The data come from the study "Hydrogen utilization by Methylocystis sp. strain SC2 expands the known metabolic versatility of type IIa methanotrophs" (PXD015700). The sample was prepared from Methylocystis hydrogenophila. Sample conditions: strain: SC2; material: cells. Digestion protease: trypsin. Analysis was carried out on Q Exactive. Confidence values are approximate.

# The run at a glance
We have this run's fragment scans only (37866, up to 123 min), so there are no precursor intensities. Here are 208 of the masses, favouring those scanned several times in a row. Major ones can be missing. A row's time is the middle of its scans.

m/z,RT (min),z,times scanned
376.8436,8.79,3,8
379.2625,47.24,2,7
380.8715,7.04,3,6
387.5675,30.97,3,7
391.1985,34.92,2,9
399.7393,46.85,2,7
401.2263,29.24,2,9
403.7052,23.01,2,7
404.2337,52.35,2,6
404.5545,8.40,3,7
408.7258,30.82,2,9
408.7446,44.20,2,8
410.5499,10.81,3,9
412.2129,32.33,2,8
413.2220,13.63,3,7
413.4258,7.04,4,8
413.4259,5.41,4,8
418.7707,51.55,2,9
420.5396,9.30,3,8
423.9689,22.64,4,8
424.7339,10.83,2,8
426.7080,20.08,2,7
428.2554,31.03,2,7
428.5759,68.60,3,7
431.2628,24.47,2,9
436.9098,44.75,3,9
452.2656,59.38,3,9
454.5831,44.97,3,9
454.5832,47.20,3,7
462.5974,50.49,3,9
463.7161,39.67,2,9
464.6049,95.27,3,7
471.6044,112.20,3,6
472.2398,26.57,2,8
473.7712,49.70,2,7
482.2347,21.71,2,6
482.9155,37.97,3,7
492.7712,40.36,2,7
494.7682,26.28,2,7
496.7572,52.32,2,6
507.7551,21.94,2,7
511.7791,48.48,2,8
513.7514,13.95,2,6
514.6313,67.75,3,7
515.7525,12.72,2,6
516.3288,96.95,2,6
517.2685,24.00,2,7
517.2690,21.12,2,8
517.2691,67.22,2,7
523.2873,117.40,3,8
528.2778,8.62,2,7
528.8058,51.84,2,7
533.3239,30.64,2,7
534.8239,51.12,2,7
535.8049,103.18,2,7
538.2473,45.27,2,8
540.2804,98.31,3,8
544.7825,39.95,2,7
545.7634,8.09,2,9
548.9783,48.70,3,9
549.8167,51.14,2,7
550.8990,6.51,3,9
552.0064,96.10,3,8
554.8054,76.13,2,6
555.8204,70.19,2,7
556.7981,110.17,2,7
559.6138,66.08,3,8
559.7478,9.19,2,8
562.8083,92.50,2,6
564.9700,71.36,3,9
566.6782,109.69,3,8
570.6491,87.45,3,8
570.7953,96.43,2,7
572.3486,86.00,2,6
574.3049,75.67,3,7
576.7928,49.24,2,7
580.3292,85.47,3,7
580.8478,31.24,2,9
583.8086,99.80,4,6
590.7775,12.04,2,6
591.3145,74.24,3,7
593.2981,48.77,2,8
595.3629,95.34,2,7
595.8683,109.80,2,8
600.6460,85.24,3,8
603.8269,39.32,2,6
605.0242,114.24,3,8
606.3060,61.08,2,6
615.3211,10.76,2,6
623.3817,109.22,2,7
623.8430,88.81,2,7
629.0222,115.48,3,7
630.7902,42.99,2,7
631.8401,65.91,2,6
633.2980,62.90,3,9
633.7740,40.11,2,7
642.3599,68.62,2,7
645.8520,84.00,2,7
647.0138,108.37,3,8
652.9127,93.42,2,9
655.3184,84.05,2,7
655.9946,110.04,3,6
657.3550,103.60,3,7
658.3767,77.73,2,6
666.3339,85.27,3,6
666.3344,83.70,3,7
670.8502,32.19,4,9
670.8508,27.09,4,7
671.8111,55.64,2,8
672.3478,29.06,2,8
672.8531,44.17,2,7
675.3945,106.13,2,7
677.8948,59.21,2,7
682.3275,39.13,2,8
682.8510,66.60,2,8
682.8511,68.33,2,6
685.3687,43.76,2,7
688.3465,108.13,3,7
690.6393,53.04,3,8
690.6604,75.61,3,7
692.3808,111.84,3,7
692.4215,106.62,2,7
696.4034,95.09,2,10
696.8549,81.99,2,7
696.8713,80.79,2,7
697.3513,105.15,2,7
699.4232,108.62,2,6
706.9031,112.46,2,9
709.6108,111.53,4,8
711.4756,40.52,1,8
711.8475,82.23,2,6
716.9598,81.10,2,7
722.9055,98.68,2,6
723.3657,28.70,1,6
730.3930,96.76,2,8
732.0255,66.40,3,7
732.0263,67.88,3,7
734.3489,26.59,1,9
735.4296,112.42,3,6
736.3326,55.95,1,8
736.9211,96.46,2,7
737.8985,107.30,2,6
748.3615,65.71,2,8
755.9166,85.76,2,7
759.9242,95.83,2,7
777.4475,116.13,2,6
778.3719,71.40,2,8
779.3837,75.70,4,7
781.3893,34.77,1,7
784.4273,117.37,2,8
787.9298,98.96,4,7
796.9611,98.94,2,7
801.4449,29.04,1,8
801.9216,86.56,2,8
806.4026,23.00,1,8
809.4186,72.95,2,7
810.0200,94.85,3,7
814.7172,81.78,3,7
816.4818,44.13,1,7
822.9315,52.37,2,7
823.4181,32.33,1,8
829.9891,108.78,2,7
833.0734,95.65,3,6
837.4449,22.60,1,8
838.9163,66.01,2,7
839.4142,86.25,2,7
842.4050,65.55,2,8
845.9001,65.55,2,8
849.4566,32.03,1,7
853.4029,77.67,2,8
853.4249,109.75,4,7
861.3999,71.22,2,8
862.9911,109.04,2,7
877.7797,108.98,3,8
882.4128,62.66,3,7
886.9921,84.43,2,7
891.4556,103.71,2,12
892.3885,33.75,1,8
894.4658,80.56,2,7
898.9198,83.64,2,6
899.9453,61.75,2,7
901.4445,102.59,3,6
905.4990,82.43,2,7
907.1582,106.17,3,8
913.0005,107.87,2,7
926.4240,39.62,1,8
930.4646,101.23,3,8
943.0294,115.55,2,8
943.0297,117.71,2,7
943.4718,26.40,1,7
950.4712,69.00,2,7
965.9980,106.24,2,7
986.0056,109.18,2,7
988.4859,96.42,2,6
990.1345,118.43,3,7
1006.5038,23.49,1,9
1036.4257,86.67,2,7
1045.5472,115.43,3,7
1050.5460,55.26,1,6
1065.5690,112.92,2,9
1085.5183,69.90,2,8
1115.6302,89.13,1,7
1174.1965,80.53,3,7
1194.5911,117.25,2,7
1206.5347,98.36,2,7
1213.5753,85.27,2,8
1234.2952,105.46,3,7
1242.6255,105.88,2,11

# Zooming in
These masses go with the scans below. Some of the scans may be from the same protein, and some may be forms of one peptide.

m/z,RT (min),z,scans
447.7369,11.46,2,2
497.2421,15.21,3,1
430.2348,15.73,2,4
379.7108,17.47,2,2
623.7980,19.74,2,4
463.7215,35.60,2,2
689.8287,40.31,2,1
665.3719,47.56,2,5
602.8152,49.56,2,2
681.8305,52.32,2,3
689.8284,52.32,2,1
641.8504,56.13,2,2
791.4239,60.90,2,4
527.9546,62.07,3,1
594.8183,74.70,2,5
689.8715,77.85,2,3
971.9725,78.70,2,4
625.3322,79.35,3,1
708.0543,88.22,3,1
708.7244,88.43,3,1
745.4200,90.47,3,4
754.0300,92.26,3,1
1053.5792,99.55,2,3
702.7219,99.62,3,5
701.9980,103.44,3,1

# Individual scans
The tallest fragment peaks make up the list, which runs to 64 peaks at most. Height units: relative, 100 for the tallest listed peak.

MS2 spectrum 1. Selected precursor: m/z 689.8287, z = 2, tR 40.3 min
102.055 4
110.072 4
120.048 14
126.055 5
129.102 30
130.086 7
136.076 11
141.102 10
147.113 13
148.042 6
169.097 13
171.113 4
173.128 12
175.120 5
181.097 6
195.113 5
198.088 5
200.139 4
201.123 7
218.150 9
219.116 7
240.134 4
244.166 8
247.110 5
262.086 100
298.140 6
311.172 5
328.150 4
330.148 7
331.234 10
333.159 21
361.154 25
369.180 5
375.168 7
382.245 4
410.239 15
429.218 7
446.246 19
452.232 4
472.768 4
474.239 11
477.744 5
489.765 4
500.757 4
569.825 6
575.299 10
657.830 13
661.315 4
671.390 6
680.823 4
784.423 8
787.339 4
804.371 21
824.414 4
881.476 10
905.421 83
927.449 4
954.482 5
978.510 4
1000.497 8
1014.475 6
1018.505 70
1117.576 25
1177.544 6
Ion assignments: 147.113 y1 +K, 218.150 y2 +A, 331.234 y3 +I, 575.299 y5 +ED, 905.421 y8 +TND, 1018.505 y9 +L, 1117.576 y10 +V, 661.315 y12++ +GM(ox), 262.086 b3 +GGM(ox), 361.154 b4 +V, 474.239 b5 +L, 129.102 y1-H2O, 130.086 y1-NH3, 200.139 y2-H2O, 201.123 y2-NH3, 1000.497 y9-H2O, 198.088 b3-CH4SO, 410.239 b5-CH4SO, 333.159 a4, 446.246 a5, 657.830 parent-CH4SO++, 680.823 parent-H2O++, 219.116 M(ox)V-CO internal, 247.110 M(ox)V internal, 102.055 Imm-E
Leading candidate: GGM(ox)VLTNDEDIAK
Conf.: almost certain, 99%
Next best: none
From: a variant or close relative of Serine hydroxymethyltransferase (glyA, A0A3G8M4P7, Methylocystis rosea)

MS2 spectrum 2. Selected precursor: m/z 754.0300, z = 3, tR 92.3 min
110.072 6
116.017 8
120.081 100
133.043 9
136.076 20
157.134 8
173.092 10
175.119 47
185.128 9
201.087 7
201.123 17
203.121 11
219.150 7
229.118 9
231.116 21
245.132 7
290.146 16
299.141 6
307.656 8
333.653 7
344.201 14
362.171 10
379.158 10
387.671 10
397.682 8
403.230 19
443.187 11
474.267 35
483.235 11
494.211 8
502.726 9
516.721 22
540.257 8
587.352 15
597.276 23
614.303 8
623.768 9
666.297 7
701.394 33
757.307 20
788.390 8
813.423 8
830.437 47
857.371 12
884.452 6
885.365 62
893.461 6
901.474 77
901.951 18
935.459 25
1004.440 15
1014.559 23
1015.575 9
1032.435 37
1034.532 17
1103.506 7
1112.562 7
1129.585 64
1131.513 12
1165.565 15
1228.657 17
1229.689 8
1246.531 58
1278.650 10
Ion assignments: 175.119 y1 +R, 290.146 y2 +D, 403.230 y3 +I, 474.267 y4 +A, 587.352 y5 +L, 701.394 y6 +N, 830.437 y7 +E, 901.474 y8 +A, 1014.559 y9 +I, 1129.585 y10 +D, 1228.657 y11 +V, 483.235 b3 +RYY, 540.257 b4 +G, 597.276 b5 +G, 299.141 b5++, 757.307 b6 +C(cam), 379.158 b6++, 885.365 b7 +Q, 443.187 b7++, 1032.435 b8 +F, 516.721 b8++, 1131.513 b9 +V, 1246.531 b10 +D, 623.768 b10++, 884.452 y8-NH3, 1112.562 y10-NH3, 857.371 a7, 1004.440 a8, 1103.506 a9, 157.134 IA-CO internal, 173.092 AE-CO internal, 185.128 IA internal, 201.087 AE internal, 201.123 DI-CO internal, 229.118 DI internal, 362.171 FVD internal, 120.081 Imm-F, 133.043 Imm-C(cam), 136.076 Imm-Y
Leading candidate: RYYGGC(cam)QFVDIAENLAIDR
Conf.: almost certain, 99%
Next best: none
From: Serine hydroxymethyltransferase (glyA, A0A3G8M4P7, Methylocystis rosea)

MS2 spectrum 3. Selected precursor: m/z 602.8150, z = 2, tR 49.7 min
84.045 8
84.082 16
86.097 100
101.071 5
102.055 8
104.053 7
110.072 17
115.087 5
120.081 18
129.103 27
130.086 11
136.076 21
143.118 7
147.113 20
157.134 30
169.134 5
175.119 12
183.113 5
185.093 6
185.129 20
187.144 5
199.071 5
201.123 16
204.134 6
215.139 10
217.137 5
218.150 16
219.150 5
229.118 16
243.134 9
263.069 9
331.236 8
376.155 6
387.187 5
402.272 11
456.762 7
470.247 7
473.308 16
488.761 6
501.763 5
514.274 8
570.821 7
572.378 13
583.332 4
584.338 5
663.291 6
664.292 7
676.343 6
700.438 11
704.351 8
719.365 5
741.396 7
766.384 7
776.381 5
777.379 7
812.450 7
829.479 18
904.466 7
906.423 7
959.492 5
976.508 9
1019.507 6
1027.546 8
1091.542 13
Ion assignments: 147.113 y1 +K, 218.150 y2 +A, 331.236 y3 +L, 402.272 y4 +A, 473.308 y5 +A, 572.378 y6 +V, 700.438 y7 +Q, 829.479 y8 +E, 976.508 y9 +M(ox), 488.761 y9++, 1091.542 y10 +D, 229.118 b2 +ID, 376.155 b3 +M(ox), 129.103 y1-H2O, 130.086 y1-NH3, 812.450 y8-NH3, 959.492 y9-NH3, 456.762 y9-CH4SO++, 1027.546 y10-CH4SO, 201.123 a2, 570.821 parent-CH4SO++, 157.134 AL-CO internal, 185.129 AL internal, 263.069 DM(ox) internal, 84.045 Imm-E-H2O, 84.082 Imm-K-NH3, 86.097 Imm-L/I, 101.071 Imm-Q, 102.055 Imm-E, 104.053 Imm-M
Leading candidate: IDM(ox)EQVAALAK
Conf.: almost certain, 99%
Next best: none
From: Serine hydroxymethyltransferase (glyA, A0A3G8M4P7, Methylocystis rosea)

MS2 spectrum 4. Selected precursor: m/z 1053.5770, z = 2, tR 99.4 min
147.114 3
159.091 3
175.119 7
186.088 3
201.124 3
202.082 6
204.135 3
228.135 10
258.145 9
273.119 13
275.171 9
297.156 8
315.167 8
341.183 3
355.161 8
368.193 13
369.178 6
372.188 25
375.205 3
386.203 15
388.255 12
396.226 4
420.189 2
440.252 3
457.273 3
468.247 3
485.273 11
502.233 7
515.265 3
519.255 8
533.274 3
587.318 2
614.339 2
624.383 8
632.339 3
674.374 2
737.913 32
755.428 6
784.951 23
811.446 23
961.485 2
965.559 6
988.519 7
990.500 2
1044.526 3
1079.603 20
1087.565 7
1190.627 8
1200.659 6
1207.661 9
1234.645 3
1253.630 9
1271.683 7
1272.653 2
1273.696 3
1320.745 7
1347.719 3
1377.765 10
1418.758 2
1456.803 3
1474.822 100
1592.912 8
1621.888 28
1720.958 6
Ion assignments: 147.114 y1 +K, 204.135 y2 +G, 275.171 y3 +A, 388.255 y4 +I, 624.383 y6 +HV, 755.428 y7 +M, 965.559 y9 +PL, 1079.603 y11 +GG, 1207.661 y12 +Q, 1320.745 y13 +L, 1377.765 y14 +G, 1474.822 y15 +P, 737.913 y15++, 1621.888 y16 +F, 811.446 y16++, 1720.958 y17 +V, 228.135 b2 +IN, 315.167 b3 +S, 386.203 b4 +A, 485.273 b5 +V, 632.339 b6 +F, 258.145 y3-NH3, 1190.627 y12-NH3, 988.519 y20-NH3++, 297.156 b3-H2O, 368.193 b4-H2O, 369.178 b4-NH3, 468.247 b5-NH3, 457.273 a5, 186.088 QG internal, 202.082 NS internal, 273.119 NSA internal, 372.188 NSAV internal, 396.226 PGLQ internal
Leading candidate: INSAVFPGLQGGPLMHVIAGK
Conf.: almost certain, 99%
Next best: none
From: Serine hydroxymethyltransferase (glyA, A0A3G8M4P7, Methylocystis rosea)

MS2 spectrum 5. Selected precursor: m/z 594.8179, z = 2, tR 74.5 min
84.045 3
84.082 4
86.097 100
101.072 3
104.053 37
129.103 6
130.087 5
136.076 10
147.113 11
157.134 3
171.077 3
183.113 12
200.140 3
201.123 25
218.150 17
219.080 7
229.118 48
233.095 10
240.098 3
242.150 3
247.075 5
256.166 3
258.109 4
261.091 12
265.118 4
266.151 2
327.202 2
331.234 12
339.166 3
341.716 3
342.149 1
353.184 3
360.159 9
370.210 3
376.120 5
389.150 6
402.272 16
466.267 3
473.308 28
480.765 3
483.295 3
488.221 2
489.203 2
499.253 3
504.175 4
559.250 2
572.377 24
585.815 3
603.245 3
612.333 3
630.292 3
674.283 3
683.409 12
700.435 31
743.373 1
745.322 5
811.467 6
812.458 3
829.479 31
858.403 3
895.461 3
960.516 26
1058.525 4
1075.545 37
Relative to scan 3, this peptide measures about 15.99 Da lighter. The peaks in common include scan 3's y1, y2, y3, y4, y5, y6, y7 and y8. Shifted by that mass, divided by the ion's charge: scan 3's b3 to 360.159, y9 to 960.516, y9++ to 480.765, y10 to 1075.545.
Ion assignments: 147.113 y1 +K, 218.150 y2 +A, 331.234 y3 +L, 402.272 y4 +A, 473.308 y5 +A, 572.377 y6 +V, 700.435 y7 +Q, 829.479 y8 +E, 960.516 y9 +M, 480.765 y9++, 1075.545 y10 +D, 229.118 b2 +ID, 360.159 b3 +M, 489.203 b4 +E, 858.403 b8, 129.103 y1-H2O, 130.087 y1-NH3, 200.140 y2-H2O, 683.409 y7-NH3, 811.467 y8-H2O, 812.458 y8-NH3, 1058.525 y10-NH3, 342.149 b3-H2O, 201.123 a2, 585.815 parent-H2O++, 219.080 DM-CO internal, 233.095 ME-CO internal, 240.098 EQ-H2O internal, 242.150 VAA internal, 247.075 DM internal, 256.166 AAL internal, 258.109 EQ internal, 261.091 ME internal, 327.202 AALA internal, 370.210 QVAA internal, 376.120 DME internal, 389.150 MEQ internal, 488.221 MEQV internal, 504.175 DMEQ internal, 84.045 Imm-E-H2O, 84.082 Imm-K-NH3, 86.097 Imm-L/I, 101.072 Imm-Q, 104.053 Imm-M
Leading candidate: IDMEQVAALAK
Conf.: almost certain, 99%
Next best: none
From: Serine hydroxymethyltransferase (glyA, A0A3G8M4P7, Methylocystis rosea)

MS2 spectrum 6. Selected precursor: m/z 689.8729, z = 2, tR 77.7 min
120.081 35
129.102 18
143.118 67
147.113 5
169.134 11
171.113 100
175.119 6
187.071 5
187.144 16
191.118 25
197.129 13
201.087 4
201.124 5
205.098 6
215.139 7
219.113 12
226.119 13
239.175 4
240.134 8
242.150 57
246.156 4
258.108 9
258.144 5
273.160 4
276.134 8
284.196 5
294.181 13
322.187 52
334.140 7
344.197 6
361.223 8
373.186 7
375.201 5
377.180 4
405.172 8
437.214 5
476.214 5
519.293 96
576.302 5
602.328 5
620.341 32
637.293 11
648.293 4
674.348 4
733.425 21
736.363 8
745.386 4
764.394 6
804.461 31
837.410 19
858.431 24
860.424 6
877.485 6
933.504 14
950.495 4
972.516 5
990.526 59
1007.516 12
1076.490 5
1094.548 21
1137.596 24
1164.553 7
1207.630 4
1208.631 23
Ion assignments: 147.113 y1 +K, 294.181 y2 +F, 519.293 y4 +PQ, 620.341 y5 +T, 733.425 y6 +L, 804.461 y7 +A, 933.504 y8 +E, 990.526 y9 +G, 1137.596 y10 +F, 1208.631 y11 +A, 171.113 b2 +AV, 242.150 b3 +A, 129.102 y1-H2O, 602.328 y5-H2O, 972.516 y9-H2O, 143.118 a2, 187.071 GE internal, 187.144 LT-CO internal, 191.118 AF-CO internal, 197.129 LT-H2O internal, 201.087 EA internal, 205.098 FG internal, 215.139 LT internal, 219.113 AF internal, 226.119 PQ internal, 258.108 GEA internal, 276.134 QF internal, 334.140 FGE internal, 373.186 PQF internal, 375.201 VAFG internal, 120.081 Imm-F
Leading candidate: AVAFGEALTPQFK
Conf.: almost certain, 99%
Next best: none
From: Serine hydroxymethyltransferase (glyA, A0A3G8M4P7, Methylocystis rosea)
Further peaks fit a co-eluting peptide: IAAEHLEIISEDAEDLAAR (3+, m/z 689.35): 175.119 y1, 246.156 y2, 674.348 y6, 745.386 y7, 764.394 b7, 1076.490 y10

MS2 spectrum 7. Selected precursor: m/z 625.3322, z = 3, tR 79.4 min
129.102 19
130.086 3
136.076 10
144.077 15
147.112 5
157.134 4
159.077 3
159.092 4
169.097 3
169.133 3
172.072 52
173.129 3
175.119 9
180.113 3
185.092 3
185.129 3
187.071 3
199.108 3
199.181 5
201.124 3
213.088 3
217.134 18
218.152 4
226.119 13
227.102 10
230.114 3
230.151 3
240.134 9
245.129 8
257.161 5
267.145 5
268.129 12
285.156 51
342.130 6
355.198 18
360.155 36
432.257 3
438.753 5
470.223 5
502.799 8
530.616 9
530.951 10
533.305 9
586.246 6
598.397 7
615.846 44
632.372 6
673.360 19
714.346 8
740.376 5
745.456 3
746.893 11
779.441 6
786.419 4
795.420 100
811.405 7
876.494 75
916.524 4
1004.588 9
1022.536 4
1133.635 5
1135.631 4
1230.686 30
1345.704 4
Ion assignments: 175.119 y1 +R, 432.257 y4 +SGI, 533.305 y5 +T, 632.372 y6 +V, 779.441 y7 +F, 876.494 y8 +P, 438.753 y8++, 1004.588 y9 +K, 502.799 y9++, 1133.635 y10 +E, 1230.686 y11 +P, 615.846 y11++, 1345.704 y12 +D, 673.360 y12++, 746.893 y13++ +F, 795.420 y14++ +P, 530.616 y14+++, 172.072 b2 +NG, 285.156 b3 +I, 786.419 y14-H2O++, 267.145 b3-H2O, 268.129 b3-NH3, 144.077 a2, 257.161 a3, 173.129 VT-CO internal, 185.092 DP-CO internal, 199.108 PE-CO internal, 201.124 VT internal, 213.088 DP internal, 217.134 PF-CO internal, 227.102 PE internal, 245.129 PF internal, 342.130 DPE internal, 355.198 PEK internal, 360.155 PFD internal, 470.223 DPEK internal, 714.346 PFDPEK internal, 530.951 y14+++ M+1
Leading candidate: NGIPFDPEKPFVTSGIR
Conf.: almost certain, 99%
Next best: none
From: Serine hydroxymethyltransferase (glyA, A0A3G8M4P7, Methylocystis rosea)

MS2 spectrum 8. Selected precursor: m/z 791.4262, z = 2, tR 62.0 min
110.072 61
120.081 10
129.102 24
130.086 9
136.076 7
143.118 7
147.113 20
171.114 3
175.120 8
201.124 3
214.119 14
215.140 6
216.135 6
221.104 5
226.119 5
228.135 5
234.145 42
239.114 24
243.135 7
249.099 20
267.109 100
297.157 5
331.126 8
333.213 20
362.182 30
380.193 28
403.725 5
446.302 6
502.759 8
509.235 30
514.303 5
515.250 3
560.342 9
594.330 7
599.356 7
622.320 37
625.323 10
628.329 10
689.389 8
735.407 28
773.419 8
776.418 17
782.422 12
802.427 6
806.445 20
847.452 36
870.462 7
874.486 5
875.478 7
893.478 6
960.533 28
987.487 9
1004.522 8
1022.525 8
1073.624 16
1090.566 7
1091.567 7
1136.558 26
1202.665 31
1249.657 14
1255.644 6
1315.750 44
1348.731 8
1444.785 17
Ion assignments: 147.113 y1 +K, 234.145 y2 +S, 333.213 y3 +V, 446.302 y4 +I, 560.342 y5 +N, 689.389 y6 +E, 776.418 y7 +S, 847.452 y8 +A, 960.533 y9 +I, 1073.624 y10 +L, 1202.665 y11 +E, 1315.750 y12 +I, 1444.785 y13 +E, 267.109 b2 +HE, 380.193 b3 +I, 509.235 b4 +E, 622.320 b5 +L, 735.407 b6 +I, 806.445 b7 +A, 403.725 b7++, 893.478 b8 +S, 1022.525 b9 +E, 1136.558 b10 +N, 1249.657 b11 +I, 625.323 b11++, 1348.731 b12 +V, 129.102 y1-H2O, 130.086 y1-NH3, 216.135 y2-H2O, 249.099 b2-H2O, 362.182 b3-H2O, 502.759 b9-H2O++, 239.114 a2, 594.330 a5, 782.422 parent-H2O++, 215.140 EI-CO internal, 228.135 NI internal, 243.135 EI internal, 331.126 SEN internal, 110.072 Imm-H
Leading candidate: HEIELIASENIVSK
Conf.: almost certain, 99%
Next best: none
From: Serine hydroxymethyltransferase (glyA, A0A3G8M4P7, Methylocystis rosea)

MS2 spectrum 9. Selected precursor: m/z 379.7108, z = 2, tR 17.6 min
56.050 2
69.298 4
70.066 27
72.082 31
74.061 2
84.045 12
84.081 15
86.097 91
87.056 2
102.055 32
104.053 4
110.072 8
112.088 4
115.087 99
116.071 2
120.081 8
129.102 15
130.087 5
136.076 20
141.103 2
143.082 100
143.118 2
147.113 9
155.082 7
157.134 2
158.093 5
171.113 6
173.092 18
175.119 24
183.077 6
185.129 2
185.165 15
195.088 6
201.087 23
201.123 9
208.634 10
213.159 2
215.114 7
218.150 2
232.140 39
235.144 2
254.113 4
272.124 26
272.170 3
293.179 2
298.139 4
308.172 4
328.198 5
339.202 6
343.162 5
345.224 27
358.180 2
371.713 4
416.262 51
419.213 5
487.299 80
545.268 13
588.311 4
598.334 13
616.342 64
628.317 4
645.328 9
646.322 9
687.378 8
Ion assignments: 175.119 y1 +R, 232.140 y2 +G, 345.224 y3 +L, 416.262 y4 +A, 208.634 y4++, 487.299 y5 +A, 616.342 y6 +E, 687.378 y7 +A, 143.082 b2 +AA, 272.124 b3 +E, 343.162 b4 +A, 158.093 y1-NH3, 215.114 y2-NH3, 328.198 y3-NH3, 598.334 y6-H2O, 254.113 b3-H2O, 115.087 a2, 143.118 LG-CO internal, 157.134 AL-CO internal, 171.113 LG internal, 173.092 AE-CO internal, 183.077 AE-H2O internal, 185.129 AL internal, 201.087 AE internal, 84.045 Imm-E-H2O, 86.097 Imm-L/I, 102.055 Imm-E, 112.088 Imm-R-NH3
Leading candidate: AAEAALGR
Conf.: almost certain, 99%
Next best: none
From: Serine hydroxymethyltransferase (glyA, A0A3G8M4P7, Methylocystis rosea)

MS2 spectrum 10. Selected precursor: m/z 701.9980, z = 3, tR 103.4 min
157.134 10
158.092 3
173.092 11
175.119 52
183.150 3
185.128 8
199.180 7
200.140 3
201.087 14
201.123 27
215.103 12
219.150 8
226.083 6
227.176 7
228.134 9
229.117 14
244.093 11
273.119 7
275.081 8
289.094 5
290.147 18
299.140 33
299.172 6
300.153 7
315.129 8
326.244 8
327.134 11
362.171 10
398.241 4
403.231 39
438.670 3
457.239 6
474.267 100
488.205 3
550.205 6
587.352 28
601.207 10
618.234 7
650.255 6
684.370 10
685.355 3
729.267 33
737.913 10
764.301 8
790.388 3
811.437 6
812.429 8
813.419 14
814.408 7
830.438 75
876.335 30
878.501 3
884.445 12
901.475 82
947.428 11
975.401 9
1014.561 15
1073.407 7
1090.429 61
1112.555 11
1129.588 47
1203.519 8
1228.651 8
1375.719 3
Against scan 2, the neutral mass is about 156.10 Da lighter. Recurring here: that scan's y3, y4, y5, y7, y8, y9, y10 and y11. Moved by the same mass: that scan's b3 to 327.134 (b2 here), b6 to 601.207 (b5 here), b7 to 729.267 (b6 here), b8 to 876.335 (b7 here), b9 to 975.401 (b8 here).
Ion assignments: 175.119 y1 +R, 290.147 y2 +D, 403.231 y3 +I, 474.267 y4 +A, 587.352 y5 +L, 830.438 y7 +EN, 901.475 y8 +A, 1014.561 y9 +I, 1129.588 y10 +D, 1228.651 y11 +V, 1375.719 y12 +F, 327.134 b2 +YY, 601.207 b5 +GGC(cam), 729.267 b6 +Q, 876.335 b7 +F, 975.401 b8 +V, 1090.429 b9 +D, 1203.519 b10 +I, 158.092 y1-NH3, 273.119 y2-NH3, 457.239 y4-NH3, 684.370 y6-NH3, 812.429 y7-H2O, 813.419 y7-NH3, 884.445 y8-NH3, 1112.555 y10-NH3, 1073.407 b9-NH3, 299.140 a2, 157.134 IA-CO internal, 173.092 AE-CO internal, 185.128 IA internal, 200.140 NL-CO internal, 201.087 AE internal, 201.123 DI-CO internal, 215.103 VD internal, 226.083 EN-H2O internal, 228.134 NL internal, 229.117 DI internal, 244.093 EN internal, 275.081 GGC(cam) internal, 289.094 C(cam)Q internal, 299.172 NLA internal, 315.129 AEN internal, 362.171 FVD internal
Leading candidate: YYGGC(cam)QFVDIAENLAIDR
Conf.: almost certain, 99%
Next best: none
From: Serine hydroxymethyltransferase (glyA, A0A3G8M4P7, Methylocystis rosea)

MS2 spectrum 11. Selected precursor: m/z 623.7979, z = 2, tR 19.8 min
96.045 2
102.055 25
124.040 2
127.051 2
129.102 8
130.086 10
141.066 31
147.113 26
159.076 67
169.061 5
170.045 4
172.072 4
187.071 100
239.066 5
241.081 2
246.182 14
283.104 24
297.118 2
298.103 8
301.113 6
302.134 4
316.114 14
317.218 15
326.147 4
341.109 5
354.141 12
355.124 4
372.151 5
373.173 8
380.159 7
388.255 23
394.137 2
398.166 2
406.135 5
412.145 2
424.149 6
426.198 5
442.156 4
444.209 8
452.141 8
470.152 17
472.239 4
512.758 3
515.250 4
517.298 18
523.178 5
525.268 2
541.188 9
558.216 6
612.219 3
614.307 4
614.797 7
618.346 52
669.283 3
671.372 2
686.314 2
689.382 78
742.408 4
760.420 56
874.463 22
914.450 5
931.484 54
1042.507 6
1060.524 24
Ion assignments: 147.113 y1 +K, 246.182 y2 +V, 317.218 y3 +A, 388.255 y4 +A, 517.298 y5 +E, 618.346 y6 +T, 689.382 y7 +A, 760.420 y8 +A, 874.463 y9 +N, 931.484 y10 +G, 1060.524 y11 +E, 187.071 b2 +GE, 316.114 b3 +E, 558.216 b6 +GNA, 129.102 y1-H2O, 130.086 y1-NH3, 671.372 y7-H2O, 742.408 y8-H2O, 914.450 y10-NH3, 1042.507 y11-H2O, 169.061 b2-H2O, 298.103 b3-H2O, 355.124 b4-H2O, 470.152 b5-NH3, 541.188 b6-NH3, 159.076 a2, 614.797 parent-H2O++, 172.072 GN internal, 283.104 EGN-H2O internal, 301.113 EGN internal, 302.134 ATE internal, 372.151 EGNA internal, 373.173 AATE internal, 102.055 Imm-E
Leading candidate: GEEGNAATEAAVK
Conf.: almost certain, 99%
Next best: none
From: Serine hydroxymethyltransferase (glyA, A0A3G8M4P7, Methylocystis rosea)

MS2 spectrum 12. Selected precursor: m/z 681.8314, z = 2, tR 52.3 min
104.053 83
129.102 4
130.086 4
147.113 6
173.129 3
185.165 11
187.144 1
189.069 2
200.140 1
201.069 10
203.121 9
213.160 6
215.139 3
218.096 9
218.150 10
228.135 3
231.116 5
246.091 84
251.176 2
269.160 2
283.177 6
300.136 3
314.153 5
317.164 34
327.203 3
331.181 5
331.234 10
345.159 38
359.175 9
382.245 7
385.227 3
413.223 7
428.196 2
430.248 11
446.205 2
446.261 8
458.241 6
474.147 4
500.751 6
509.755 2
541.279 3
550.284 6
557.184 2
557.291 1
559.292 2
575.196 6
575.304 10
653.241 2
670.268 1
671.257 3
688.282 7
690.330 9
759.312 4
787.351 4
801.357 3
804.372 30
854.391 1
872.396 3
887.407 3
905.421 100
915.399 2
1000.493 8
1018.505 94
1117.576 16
Compared with scan 1, the neutral mass is about 15.99 Da lighter. The peaks in common include scan 1's y1, y2, y3, y5, y8, y9 and y10. Shifted by that mass: scan 1's b3 to 246.091, b4 to 345.159, b5 to 458.241.
Ion assignments: 147.113 y1 +K, 218.150 y2 +A, 331.234 y3 +I, 446.261 y4 +D, 575.304 y5 +E, 690.330 y6 +D, 804.372 y7 +N, 905.421 y8 +T, 1018.505 y9 +L, 509.755 y9++, 1117.576 y10 +V, 246.091 b3 +GGM, 345.159 b4 +V, 458.241 b5 +L, 559.292 b6 +T, 129.102 y1-H2O, 130.086 y1-NH3, 200.140 y2-H2O, 557.291 y5-H2O, 787.351 y7-NH3, 887.407 y8-H2O, 1000.493 y9-H2O, 500.751 y9-H2O++, 550.284 y10-H2O++, 541.279 b6-H2O, 218.096 a3, 317.164 a4, 430.248 a5, 185.165 VL-CO internal, 187.144 LT-CO internal, 189.069 GM internal, 203.121 MV-CO internal, 213.160 VL internal, 215.139 LT internal, 231.116 MV internal, 474.147 NDED internal, 104.053 Imm-M
Leading candidate: GGMVLTNDEDIAK
Conf.: almost certain, 99%
Next best: none
From: a variant or close relative of Serine hydroxymethyltransferase (glyA, A0A3G8M4P7, Methylocystis rosea)

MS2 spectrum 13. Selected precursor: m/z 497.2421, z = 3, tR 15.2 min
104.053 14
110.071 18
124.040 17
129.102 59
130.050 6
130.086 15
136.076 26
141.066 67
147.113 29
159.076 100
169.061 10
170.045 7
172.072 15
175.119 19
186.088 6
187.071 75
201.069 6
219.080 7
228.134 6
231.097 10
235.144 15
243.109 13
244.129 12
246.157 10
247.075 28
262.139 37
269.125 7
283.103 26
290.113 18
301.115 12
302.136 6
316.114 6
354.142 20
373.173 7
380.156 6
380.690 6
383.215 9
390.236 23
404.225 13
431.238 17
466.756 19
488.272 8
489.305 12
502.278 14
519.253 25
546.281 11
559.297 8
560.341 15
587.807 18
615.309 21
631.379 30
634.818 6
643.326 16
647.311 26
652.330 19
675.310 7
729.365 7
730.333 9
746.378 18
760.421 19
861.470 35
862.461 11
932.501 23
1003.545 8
Against scan 11, this peptide measures about 243.12 Da heavier. Shared peaks include scan 11's b2, b3 and y1. Shifted by that mass: that scan's y2 to 489.305 (y4 here), y3 to 560.341 (y5 here), y4 to 631.379 (y6 here), y5 to 760.421 (y7 here), y6 to 861.470 (y8 here).
Ion assignments: 147.113 y1 +K, 262.139 y2 +D, 390.236 y3 +K, 489.305 y4 +V, 560.341 y5 +A, 631.379 y6 +A, 760.421 y7 +E, 861.470 y8 +T, 431.238 y8++, 932.501 y9 +A, 466.756 y9++, 1003.545 y10 +A, 502.278 y10++, 559.297 y11++ +N, 587.807 y12++ +G, 652.330 y13++ +E, 187.071 b2 +GE, 316.114 b3 +E, 129.102 y1-H2O, 130.086 y1-NH3, 244.129 y2-H2O, 643.326 y13-H2O++, 169.061 b2-H2O, 159.076 a2, 172.072 GN internal, 186.088 NA internal, 231.097 TE internal, 243.109 GNA internal, 283.103 EGN-H2O internal, 301.115 EGN internal, 302.136 ATE internal, 373.173 AATE internal
Leading candidate: GEEGNAATEAAVKDK
Conf.: almost certain, 99%
Next best: none
From: a variant or close relative of Serine hydroxymethyltransferase (glyA, A0A3G8M4P7, Methylocystis rosea)

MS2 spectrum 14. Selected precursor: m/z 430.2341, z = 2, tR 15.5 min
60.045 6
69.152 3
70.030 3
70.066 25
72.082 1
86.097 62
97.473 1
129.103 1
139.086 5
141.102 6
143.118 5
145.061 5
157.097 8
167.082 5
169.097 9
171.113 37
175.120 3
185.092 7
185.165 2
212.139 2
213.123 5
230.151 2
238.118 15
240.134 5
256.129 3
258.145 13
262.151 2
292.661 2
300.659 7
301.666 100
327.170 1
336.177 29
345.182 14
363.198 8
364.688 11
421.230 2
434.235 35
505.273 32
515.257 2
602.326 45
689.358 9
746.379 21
Ion assignments: 175.120 y1 +R, 262.151 y2 +S, 363.198 y3 +T, 434.235 y4 +A, 505.273 y5 +A, 602.326 y6 +P, 301.666 y6++, 689.358 y7 +S, 345.182 y7++, 746.379 y8 +G, 171.113 b2 +LG, 258.145 b3 +S, 292.661 y6-H2O++, 336.177 y7-H2O++, 364.688 y8-H2O++, 240.134 b3-H2O, 143.118 a2, 230.151 a3, 421.230 parent-H2O++, 141.102 PA-CO internal, 145.061 GS internal, 157.097 SP-CO internal, 167.082 SP-H2O internal, 169.097 PA internal, 185.092 SP internal, 238.118 SPA-H2O internal, 256.129 SPA internal, 60.045 Imm-S, 70.066 Imm-P, 86.097 Imm-L/I
Leading candidate: LGSPAATSR
Conf.: almost certain, 99%
Next best: none
From: Serine hydroxymethyltransferase (glyA, A0A3G8M4P7, Methylocystis rosea)

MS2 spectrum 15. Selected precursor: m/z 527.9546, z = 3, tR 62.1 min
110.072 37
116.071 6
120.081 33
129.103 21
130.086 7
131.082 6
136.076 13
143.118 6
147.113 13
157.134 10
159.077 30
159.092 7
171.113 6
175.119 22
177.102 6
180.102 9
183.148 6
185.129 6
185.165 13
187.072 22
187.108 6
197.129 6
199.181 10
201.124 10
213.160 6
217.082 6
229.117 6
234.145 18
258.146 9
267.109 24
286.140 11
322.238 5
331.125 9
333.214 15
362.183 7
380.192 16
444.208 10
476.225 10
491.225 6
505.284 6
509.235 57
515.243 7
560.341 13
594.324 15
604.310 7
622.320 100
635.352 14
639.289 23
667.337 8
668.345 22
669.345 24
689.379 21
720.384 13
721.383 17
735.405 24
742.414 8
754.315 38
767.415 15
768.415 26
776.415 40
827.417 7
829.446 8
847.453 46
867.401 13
Same neutral mass as scan 8, in a different charge state and at about the same time. Recurring here: that scan's b6, y1, y2, y3, y5, y6, y7 and y8.
Ion assignments: 147.113 y1 +K, 234.145 y2 +S, 333.214 y3 +V, 560.341 y5 +NI, 689.379 y6 +E, 776.415 y7 +S, 847.453 y8 +A, 267.109 b2 +HE, 380.192 b3 +I, 509.235 b4 +E, 622.320 b5 +L, 735.405 b6 +I, 129.103 y1-H2O, 130.086 y1-NH3, 829.446 y8-H2O, 362.183 b3-H2O, 491.225 b4-H2O, 604.310 b5-H2O, 594.324 a5, 131.082 AS-CO internal, 157.134 IA-CO internal, 159.077 AS internal, 185.129 IA internal, 185.165 IV-CO internal, 187.108 VS internal, 213.160 IV internal, 217.082 SE internal, 331.125 SEN internal, 444.208 SENI internal, 110.072 Imm-H
Leading candidate: HEIELIASENIVSK
Conf.: almost certain, 99%
Next best: none
From: Serine hydroxymethyltransferase (glyA, A0A3G8M4P7, Methylocystis rosea)

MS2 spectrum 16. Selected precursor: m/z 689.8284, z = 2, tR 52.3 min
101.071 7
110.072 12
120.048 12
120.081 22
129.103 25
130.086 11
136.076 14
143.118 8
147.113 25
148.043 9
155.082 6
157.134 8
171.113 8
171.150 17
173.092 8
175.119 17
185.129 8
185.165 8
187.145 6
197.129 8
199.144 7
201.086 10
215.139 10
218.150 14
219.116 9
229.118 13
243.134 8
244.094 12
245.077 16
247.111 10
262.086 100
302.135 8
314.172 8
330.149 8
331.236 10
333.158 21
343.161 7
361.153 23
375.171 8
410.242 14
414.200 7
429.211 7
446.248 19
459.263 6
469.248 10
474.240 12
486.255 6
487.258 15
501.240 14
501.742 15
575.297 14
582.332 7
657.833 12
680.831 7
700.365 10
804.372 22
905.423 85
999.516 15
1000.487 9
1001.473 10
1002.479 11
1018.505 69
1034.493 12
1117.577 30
The same precursor as scan 1, but 12 min later. Shared peaks include that scan's b4, b5, y1, y2, y3, y8, y9 and y10.
Ion assignments: 147.113 y1 +K, 218.150 y2 +A, 331.236 y3 +I, 804.372 y7, 905.423 y8 +T, 1018.505 y9 +L, 1117.577 y10 +V, 262.086 b3 +GGM(ox), 361.153 b4 +V, 474.240 b5 +L, 129.103 y1-H2O, 130.086 y1-NH3, 1000.487 y9-H2O, 1001.473 y9-NH3, 501.240 y9-NH3++, 410.242 b5-CH4SO, 333.158 a4, 657.833 parent-CH4SO++, 680.831 parent-H2O++, 157.134 IA-CO internal, 185.129 IA internal, 187.145 LT-CO internal, 197.129 LT-H2O internal, 215.139 LT internal, 219.116 M(ox)V-CO internal, 229.118 DI internal, 245.077 DE internal, 247.111 M(ox)V internal, 501.742 y9-NH3++ M+1, 1002.479 y9-NH3 M+1
Leading candidate: GGM(ox)VLTNDEDIAK
Conf.: almost certain, 99%
Next best: none
From: a variant or close relative of Serine hydroxymethyltransferase (glyA, A0A3G8M4P7, Methylocystis rosea)

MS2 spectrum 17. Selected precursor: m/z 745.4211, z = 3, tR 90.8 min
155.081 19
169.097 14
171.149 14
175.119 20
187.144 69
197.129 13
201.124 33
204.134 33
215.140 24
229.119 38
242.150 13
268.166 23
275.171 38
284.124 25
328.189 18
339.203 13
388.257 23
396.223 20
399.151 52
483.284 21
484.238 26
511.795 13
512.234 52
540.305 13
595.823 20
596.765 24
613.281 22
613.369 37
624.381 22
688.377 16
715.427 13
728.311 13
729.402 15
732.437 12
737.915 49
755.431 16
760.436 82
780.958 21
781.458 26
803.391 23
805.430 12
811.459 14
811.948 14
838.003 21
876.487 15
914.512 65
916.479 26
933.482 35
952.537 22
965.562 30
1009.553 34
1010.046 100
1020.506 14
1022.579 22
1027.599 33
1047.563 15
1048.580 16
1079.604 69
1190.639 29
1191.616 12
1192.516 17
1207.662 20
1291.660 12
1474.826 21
Relative to scan 4, the neutral mass is about 128.10 Da heavier. The peaks in common include that scan's y4, y6, y7, y9, y11, y12, y15 and y15++. Moved by the same mass: scan 4's b5 to 613.369 (b6 here), b6 to 760.436 (b7 here).
Ion assignments: 204.134 y2 +GK, 275.171 y3 +A, 388.257 y4 +I, 624.381 y6 +HV, 755.431 y7 +M, 965.562 y9 +PL, 483.284 y9++, 1022.579 y10 +G, 511.795 y10++, 1079.604 y11 +G, 540.305 y11++, 1207.662 y12 +Q, 1474.826 y15 +PGL, 737.915 y15++, 613.369 b6, 760.436 b7 +F, 914.512 b9 +PG, 1027.599 b10 +L, 1190.639 y12-NH3, 595.823 y12-NH3++, 729.402 y15-NH3++, 339.203 b3-NH3, 732.437 a7, 155.081 PG internal, 242.150 LQ internal, 268.166 PGL internal, 396.223 PGLQ internal
Leading candidate: KINSAVFPGLQGGPLMHVIAGK
Conf.: almost certain, 99%
Next best: none
From: Serine hydroxymethyltransferase (glyA, A0A3G8M4P7, Methylocystis rosea)

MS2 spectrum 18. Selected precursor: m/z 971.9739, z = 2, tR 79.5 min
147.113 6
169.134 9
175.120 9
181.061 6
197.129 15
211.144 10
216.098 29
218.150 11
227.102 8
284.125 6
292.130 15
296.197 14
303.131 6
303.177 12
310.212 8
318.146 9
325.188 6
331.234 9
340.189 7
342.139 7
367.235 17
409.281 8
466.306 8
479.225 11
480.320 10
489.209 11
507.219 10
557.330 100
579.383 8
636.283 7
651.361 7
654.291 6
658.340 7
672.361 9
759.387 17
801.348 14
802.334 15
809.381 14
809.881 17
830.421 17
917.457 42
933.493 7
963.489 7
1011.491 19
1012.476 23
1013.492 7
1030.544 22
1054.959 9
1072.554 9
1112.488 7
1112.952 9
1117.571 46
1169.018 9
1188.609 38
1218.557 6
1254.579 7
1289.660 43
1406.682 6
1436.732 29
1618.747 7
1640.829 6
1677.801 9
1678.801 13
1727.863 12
Ion assignments: 147.113 y1 +K, 218.150 y2 +A, 331.234 y3 +I, 557.330 y5 +PE, 672.361 y6 +D, 759.387 y7 +S, 830.421 y8 +A, 917.457 y9 +S, 1030.544 y10 +L, 1117.571 y11 +S, 1188.609 y12 +A, 1289.660 y13 +T, 1436.732 y14 +F, 1640.829 y16 +GF, 1727.863 y17 +S, 216.098 b2 +SQ, 303.131 b3 +S, 507.219 b5 +GF, 654.291 b6 +F, 342.139 b4-H2O, 489.209 b5-H2O, 636.283 b6-H2O, 1254.579 b13-NH3, 479.225 a5, 227.102 PE internal, 292.130 SGF internal, 340.189 PEI internal
Leading candidate: SQSGFFTASLSASDPEIAK
Conf.: almost certain, 99%
Next best: none
From: Serine hydroxymethyltransferase (glyA, A0A3G8M4P7, Methylocystis rosea)

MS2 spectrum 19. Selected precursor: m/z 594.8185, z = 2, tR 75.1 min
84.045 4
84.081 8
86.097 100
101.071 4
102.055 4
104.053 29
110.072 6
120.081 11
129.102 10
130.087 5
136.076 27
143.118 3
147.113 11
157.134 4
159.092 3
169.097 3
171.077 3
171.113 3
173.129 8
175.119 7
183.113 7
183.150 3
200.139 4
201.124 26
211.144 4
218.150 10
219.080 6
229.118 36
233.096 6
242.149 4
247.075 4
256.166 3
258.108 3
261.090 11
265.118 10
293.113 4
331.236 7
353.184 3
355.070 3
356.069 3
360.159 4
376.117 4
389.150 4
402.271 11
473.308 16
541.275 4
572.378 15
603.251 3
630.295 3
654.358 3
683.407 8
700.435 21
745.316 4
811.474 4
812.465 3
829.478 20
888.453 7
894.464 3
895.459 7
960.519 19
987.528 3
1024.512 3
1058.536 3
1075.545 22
The same precursor as scan 5. The peaks in common include that scan's y3, y4, y5, y6, y7, y8, y9 and y10.
Ion assignments: 147.113 y1 +K, 218.150 y2 +A, 331.236 y3 +L, 402.271 y4 +A, 473.308 y5 +A, 572.378 y6 +V, 700.435 y7 +Q, 829.478 y8 +E, 960.519 y9 +M, 1075.545 y10 +D, 229.118 b2 +ID, 360.159 b3 +M, 129.102 y1-H2O, 130.087 y1-NH3, 200.139 y2-H2O, 683.407 y7-NH3, 811.474 y8-H2O, 1024.512 b10-H2O, 201.124 a2, 143.118 VA-CO internal, 171.113 VA internal, 219.080 DM-CO internal, 233.096 ME-CO internal, 242.149 VAA internal, 247.075 DM internal, 256.166 AAL internal, 258.108 EQ internal, 261.090 ME internal, 376.117 DME internal, 389.150 MEQ internal, 84.045 Imm-E-H2O, 84.081 Imm-K-NH3, 86.097 Imm-L/I, 101.071 Imm-Q, 102.055 Imm-E, 104.053 Imm-M
Leading candidate: IDMEQVAALAK
Conf.: almost certain, 99%
Next best: none
From: Serine hydroxymethyltransferase (glyA, A0A3G8M4P7, Methylocystis rosea)

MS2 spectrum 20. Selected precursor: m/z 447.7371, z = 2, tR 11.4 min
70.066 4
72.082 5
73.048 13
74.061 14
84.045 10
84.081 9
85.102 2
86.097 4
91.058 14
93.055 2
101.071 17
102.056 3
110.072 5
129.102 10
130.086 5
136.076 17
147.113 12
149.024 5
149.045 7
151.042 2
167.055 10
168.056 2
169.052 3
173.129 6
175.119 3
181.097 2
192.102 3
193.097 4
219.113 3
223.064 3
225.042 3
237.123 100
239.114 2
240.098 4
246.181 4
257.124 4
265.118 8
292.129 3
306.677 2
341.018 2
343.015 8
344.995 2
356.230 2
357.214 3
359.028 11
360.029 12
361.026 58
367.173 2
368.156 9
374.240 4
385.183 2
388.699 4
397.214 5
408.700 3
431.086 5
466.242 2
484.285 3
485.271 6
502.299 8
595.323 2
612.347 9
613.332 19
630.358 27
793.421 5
Ion assignments: 147.113 y1 +K, 246.181 y2 +V, 374.240 y3 +Q, 502.299 y4 +Q, 630.358 y5 +Q, 793.421 y6 +Y, 397.214 y6++, 265.118 b2 +TY, 129.102 y1-H2O, 130.086 y1-NH3, 356.230 y3-H2O, 357.214 y3-NH3, 484.285 y4-H2O, 485.271 y4-NH3, 613.332 y5-NH3, 388.699 y6-NH3++, 74.061 a1, 237.123 a2, 257.124 QQ internal, 292.129 YQ internal, 385.183 QQQ internal, 72.082 Imm-V, 84.045 Imm-Q-NH3, 84.081 Imm-K-NH3, 101.071 Imm-Q, 136.076 Imm-Y
Leading candidate: TYQQQVK
Conf.: almost certain, 99%
Next best: none
From: Serine hydroxymethyltransferase (glyA, A0A3G8M4P7, Methylocystis rosea)

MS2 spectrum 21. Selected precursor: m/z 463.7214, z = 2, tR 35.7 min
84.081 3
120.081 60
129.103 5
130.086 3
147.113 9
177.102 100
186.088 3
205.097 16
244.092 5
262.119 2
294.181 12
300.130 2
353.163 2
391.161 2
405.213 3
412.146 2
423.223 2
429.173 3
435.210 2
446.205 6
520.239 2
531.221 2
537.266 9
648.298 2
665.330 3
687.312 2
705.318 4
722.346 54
Ion assignments: 147.113 y1 +K, 294.181 y2 +F, 423.223 y3 +E, 537.266 y4 +N, 665.330 y5 +Q, 722.346 y6 +G, 435.210 y7++ +F, 205.097 b2 +GF, 262.119 b3 +G, 129.103 y1-H2O, 130.086 y1-NH3, 405.213 y3-H2O, 520.239 y4-NH3, 648.298 y5-NH3, 705.318 y6-NH3, 353.163 y6-NH3++, 177.102 a2, 186.088 GQ internal, 244.092 NE internal, 300.130 GQN internal, 391.161 NEF internal, 429.173 GQNE internal, 84.081 Imm-K-NH3, 120.081 Imm-F
Leading candidate: GFGQNEFK
Conf.: almost certain, 99%
Next best: none
From: Serine hydroxymethyltransferase (glyA, A0A3G8M4P7, Methylocystis rosea)

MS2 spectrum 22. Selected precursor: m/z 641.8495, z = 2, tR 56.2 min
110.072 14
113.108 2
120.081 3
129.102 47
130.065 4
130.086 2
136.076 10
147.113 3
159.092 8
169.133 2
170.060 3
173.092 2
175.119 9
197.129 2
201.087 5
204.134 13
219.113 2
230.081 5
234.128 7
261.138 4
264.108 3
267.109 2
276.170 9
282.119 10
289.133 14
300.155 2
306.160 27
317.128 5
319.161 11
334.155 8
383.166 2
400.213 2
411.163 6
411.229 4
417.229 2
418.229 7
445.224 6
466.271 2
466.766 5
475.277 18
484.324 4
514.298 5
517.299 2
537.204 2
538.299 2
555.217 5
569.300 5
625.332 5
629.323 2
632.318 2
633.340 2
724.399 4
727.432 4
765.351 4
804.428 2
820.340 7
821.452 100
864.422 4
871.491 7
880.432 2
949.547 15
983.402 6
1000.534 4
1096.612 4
Ion assignments: 175.119 y1 +R, 538.299 y4 +YTV, 625.332 y5 +S, 724.399 y6 +V, 821.452 y7 +P, 411.229 y7++, 949.547 y8 +K, 475.277 y8++, 1096.612 y9 +F, 334.155 b2 +WF, 804.428 y7-NH3, 466.271 y8-H2O++, 466.766 y8-NH3++, 445.224 b3-NH3, 306.160 a2, 633.340 parent-NH3++, 169.133 PV-CO internal, 197.129 PV internal, 276.170 FK internal, 120.081 Imm-F, 136.076 Imm-Y, 159.092 Imm-W
Leading candidate: WFKPVSYTVR
Conf.: almost certain, 99%
Next best: none
From: Serine hydroxymethyltransferase (glyA, A0A3G8M4P7, Methylocystis rosea)

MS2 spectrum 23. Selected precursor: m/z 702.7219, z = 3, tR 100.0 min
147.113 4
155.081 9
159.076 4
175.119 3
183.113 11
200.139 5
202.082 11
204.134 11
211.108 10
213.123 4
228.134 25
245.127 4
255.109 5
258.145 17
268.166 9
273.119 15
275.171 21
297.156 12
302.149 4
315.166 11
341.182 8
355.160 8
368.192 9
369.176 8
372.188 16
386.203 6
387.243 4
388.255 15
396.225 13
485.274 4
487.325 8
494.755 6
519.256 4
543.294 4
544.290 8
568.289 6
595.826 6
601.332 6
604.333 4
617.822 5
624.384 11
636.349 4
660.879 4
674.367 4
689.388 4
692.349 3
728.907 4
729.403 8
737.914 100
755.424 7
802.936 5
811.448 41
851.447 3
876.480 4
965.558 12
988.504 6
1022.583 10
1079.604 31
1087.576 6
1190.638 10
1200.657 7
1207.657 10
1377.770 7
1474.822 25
The same neutral mass as scan 4, at another charge. Shared peaks include that scan's y7, y9, y11, y12, y14, y15, y15++ and y16++.
Ion assignments: 147.113 y1 +K, 204.134 y2 +G, 275.171 y3 +A, 388.255 y4 +I, 487.325 y5 +V, 624.384 y6 +H, 755.424 y7 +M, 965.558 y9 +PL, 1022.583 y10 +G, 1079.604 y11 +G, 1207.657 y12 +Q, 604.333 y12++, 660.879 y13++ +L, 1377.770 y14 +G, 689.388 y14++, 1474.822 y15 +P, 737.914 y15++, 811.448 y16++ +F, 228.134 b2 +IN, 315.166 b3 +S, 386.203 b4 +A, 485.274 b5 +V, 258.145 y3-NH3, 1190.638 y12-NH3, 595.826 y12-NH3++, 802.936 y16-NH3++, 211.108 b2-NH3, 297.156 b3-H2O, 368.192 b4-H2O, 369.176 b4-NH3, 851.447 b17-NH3++, 200.139 a2, 155.081 PG internal, 159.076 SA internal, 202.082 NS internal, 245.127 FP internal, 255.109 NSA-H2O internal, 268.166 PGL internal, 273.119 NSA internal, 302.149 FPG internal, 372.188 NSAV internal, 396.225 PGLQ internal
Leading candidate: INSAVFPGLQGGPLMHVIAGK
Conf.: almost certain, 99%
Next best: none
From: Serine hydroxymethyltransferase (glyA, A0A3G8M4P7, Methylocystis rosea)

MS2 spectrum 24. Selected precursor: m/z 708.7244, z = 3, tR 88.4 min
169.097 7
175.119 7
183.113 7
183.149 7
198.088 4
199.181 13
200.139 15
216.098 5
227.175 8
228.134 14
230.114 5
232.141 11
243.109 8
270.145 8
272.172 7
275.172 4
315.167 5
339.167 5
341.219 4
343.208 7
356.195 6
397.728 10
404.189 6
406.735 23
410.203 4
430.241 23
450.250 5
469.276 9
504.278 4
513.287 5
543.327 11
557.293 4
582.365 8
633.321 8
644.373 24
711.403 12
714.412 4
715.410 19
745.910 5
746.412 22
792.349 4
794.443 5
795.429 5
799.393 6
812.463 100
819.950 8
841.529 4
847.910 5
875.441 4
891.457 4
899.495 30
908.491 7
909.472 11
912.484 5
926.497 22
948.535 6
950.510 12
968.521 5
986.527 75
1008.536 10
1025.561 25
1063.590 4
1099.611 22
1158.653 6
Ion assignments: -
Leading candidate: no peptide assigned

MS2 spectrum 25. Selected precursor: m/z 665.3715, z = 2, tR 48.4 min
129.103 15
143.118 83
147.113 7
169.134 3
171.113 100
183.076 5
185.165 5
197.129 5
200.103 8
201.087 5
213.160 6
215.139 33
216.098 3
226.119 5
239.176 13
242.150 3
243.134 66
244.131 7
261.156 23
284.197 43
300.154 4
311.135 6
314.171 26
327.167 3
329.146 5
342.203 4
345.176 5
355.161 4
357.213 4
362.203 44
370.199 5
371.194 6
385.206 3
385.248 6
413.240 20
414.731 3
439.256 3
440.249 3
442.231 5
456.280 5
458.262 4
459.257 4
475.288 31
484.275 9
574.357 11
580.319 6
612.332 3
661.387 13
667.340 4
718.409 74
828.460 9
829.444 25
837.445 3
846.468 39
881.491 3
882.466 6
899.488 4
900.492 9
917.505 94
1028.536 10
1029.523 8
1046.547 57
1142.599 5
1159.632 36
Ion assignments: 147.113 y1 +K, 261.156 y2 +N, 362.203 y3 +T, 475.288 y4 +L, 574.357 y5 +V, 661.387 y6 +S, 718.409 y7 +G, 846.468 y8 +Q, 917.505 y9 +A, 459.257 y9++, 1046.547 y10 +E, 1159.632 y11 +L, 580.319 y11++, 171.113 b2 +AV, 284.197 b3 +L, 413.240 b4 +E, 484.275 b5 +A, 612.332 b6 +Q, 129.103 y1-H2O, 244.131 y2-NH3, 345.176 y3-NH3, 458.262 y4-NH3, 828.460 y8-H2O, 829.444 y8-NH3, 414.731 y8-H2O++, 899.488 y9-H2O, 1028.536 y10-H2O, 1029.523 y10-NH3, 1142.599 y11-NH3, 837.445 b9-H2O, 143.118 a2, 456.280 a5, 183.076 EA-H2O internal, 185.165 VL-CO internal, 197.129 LT-H2O internal, 200.103 AQ internal, 201.087 EA internal, 213.160 VL internal, 215.139 LT internal, 216.098 TN internal, 243.134 LE internal, 311.135 EAQ-H2O internal, 314.171 LEA internal, 329.146 EAQ internal, 342.203 VLE internal, 357.213 GSVL internal, 442.231 LEAQ internal
Leading candidate: AVLEAQGSVLTNK
Conf.: almost certain, 99%
Next best: none
From: Serine hydroxymethyltransferase (glyA, A0A3G8M4P7, Methylocystis rosea)

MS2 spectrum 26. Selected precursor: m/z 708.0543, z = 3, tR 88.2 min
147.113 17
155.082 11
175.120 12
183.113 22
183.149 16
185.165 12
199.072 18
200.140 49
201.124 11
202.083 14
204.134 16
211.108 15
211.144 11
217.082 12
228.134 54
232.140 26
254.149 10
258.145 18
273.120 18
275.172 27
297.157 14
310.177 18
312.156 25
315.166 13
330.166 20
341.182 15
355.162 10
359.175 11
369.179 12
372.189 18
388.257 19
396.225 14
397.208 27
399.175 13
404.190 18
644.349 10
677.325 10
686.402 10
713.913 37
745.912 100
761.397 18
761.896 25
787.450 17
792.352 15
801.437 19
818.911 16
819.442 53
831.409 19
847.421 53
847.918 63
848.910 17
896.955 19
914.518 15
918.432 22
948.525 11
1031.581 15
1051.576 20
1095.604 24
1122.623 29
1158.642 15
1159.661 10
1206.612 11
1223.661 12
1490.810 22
Against scan 23, the neutral mass is about 16.00 Da heavier. Recurring here: that scan's b2, b3, y1, y2, y3 and y4. Moved by the same mass, divided by the ion's charge: that scan's y11 to 1095.604, y12 to 1223.661, y15 to 1490.810, y15++ to 745.912, y16++ to 819.442.
Ion assignments: 147.113 y1 +K, 204.134 y2 +G, 275.172 y3 +A, 388.257 y4 +I, 1095.604 y11, 1223.661 y12 +Q, 1490.810 y15 +PGL, 745.912 y15++, 819.442 y16++ +F, 228.134 b2 +IN, 315.166 b3 +S, 258.145 y3-NH3, 1159.661 y12-CH4SO, 713.913 y15-CH4SO++, 787.450 y16-CH4SO++, 211.108 b2-NH3, 297.157 b3-H2O, 369.179 b4-NH3, 200.140 a2, 273.120 NSA internal, 372.189 NSAV internal, 396.225 PGLQ internal
Leading candidate: INSAVFPGLQGGPLM(ox)HVIAGK
Conf.: almost certain, 99%
Next best: none
From: Serine hydroxymethyltransferase (glyA, A0A3G8M4P7, Methylocystis rosea)

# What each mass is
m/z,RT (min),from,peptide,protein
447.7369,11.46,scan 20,TYQQQVK,glyA
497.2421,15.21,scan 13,GEEGNAATEAAVKDK,a variant or close relative of glyA
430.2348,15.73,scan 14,LGSPAATSR,glyA
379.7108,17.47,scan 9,AAEAALGR,glyA
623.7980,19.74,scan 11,GEEGNAATEAAVK,glyA
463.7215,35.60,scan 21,GFGQNEFK,glyA
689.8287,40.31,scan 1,GGM(ox)VLTNDEDIAK,a variant or close relative of glyA
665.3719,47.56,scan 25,AVLEAQGSVLTNK,glyA
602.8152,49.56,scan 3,IDM(ox)EQVAALAK,glyA
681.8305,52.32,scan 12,GGMVLTNDEDIAK,a variant or close relative of glyA
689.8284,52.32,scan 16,GGM(ox)VLTNDEDIAK,a variant or close relative of glyA
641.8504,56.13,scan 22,WFKPVSYTVR,glyA
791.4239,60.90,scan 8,HEIELIASENIVSK,glyA
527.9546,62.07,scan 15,HEIELIASENIVSK,glyA
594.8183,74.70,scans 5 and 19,IDMEQVAALAK,glyA
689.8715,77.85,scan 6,AVAFGEALTPQFK,glyA
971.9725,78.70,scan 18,SQSGFFTASLSASDPEIAK,glyA
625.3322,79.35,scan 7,NGIPFDPEKPFVTSGIR,glyA
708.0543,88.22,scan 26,INSAVFPGLQGGPLM(ox)HVIAGK,glyA
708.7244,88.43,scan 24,unassigned,-
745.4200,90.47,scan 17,KINSAVFPGLQGGPLMHVIAGK,glyA
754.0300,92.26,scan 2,RYYGGC(cam)QFVDIAENLAIDR,glyA
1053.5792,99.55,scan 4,INSAVFPGLQGGPLMHVIAGK,glyA
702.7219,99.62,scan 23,INSAVFPGLQGGPLMHVIAGK,glyA
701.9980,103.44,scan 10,YYGGC(cam)QFVDIAENLAIDR,glyA

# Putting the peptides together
- Scans 1, 2, 3, 4, 5, 6, 7, 8, 9, 10, 11, 12, 13, 14, 15, 16, 17, 18, 19, 20, 21, 22, 23, 25 and 26: 18 peptides of Serine hydroxymethyltransferase (glyA, A0A3G8M4P7, Methylocystis rosea) or of its close relatives.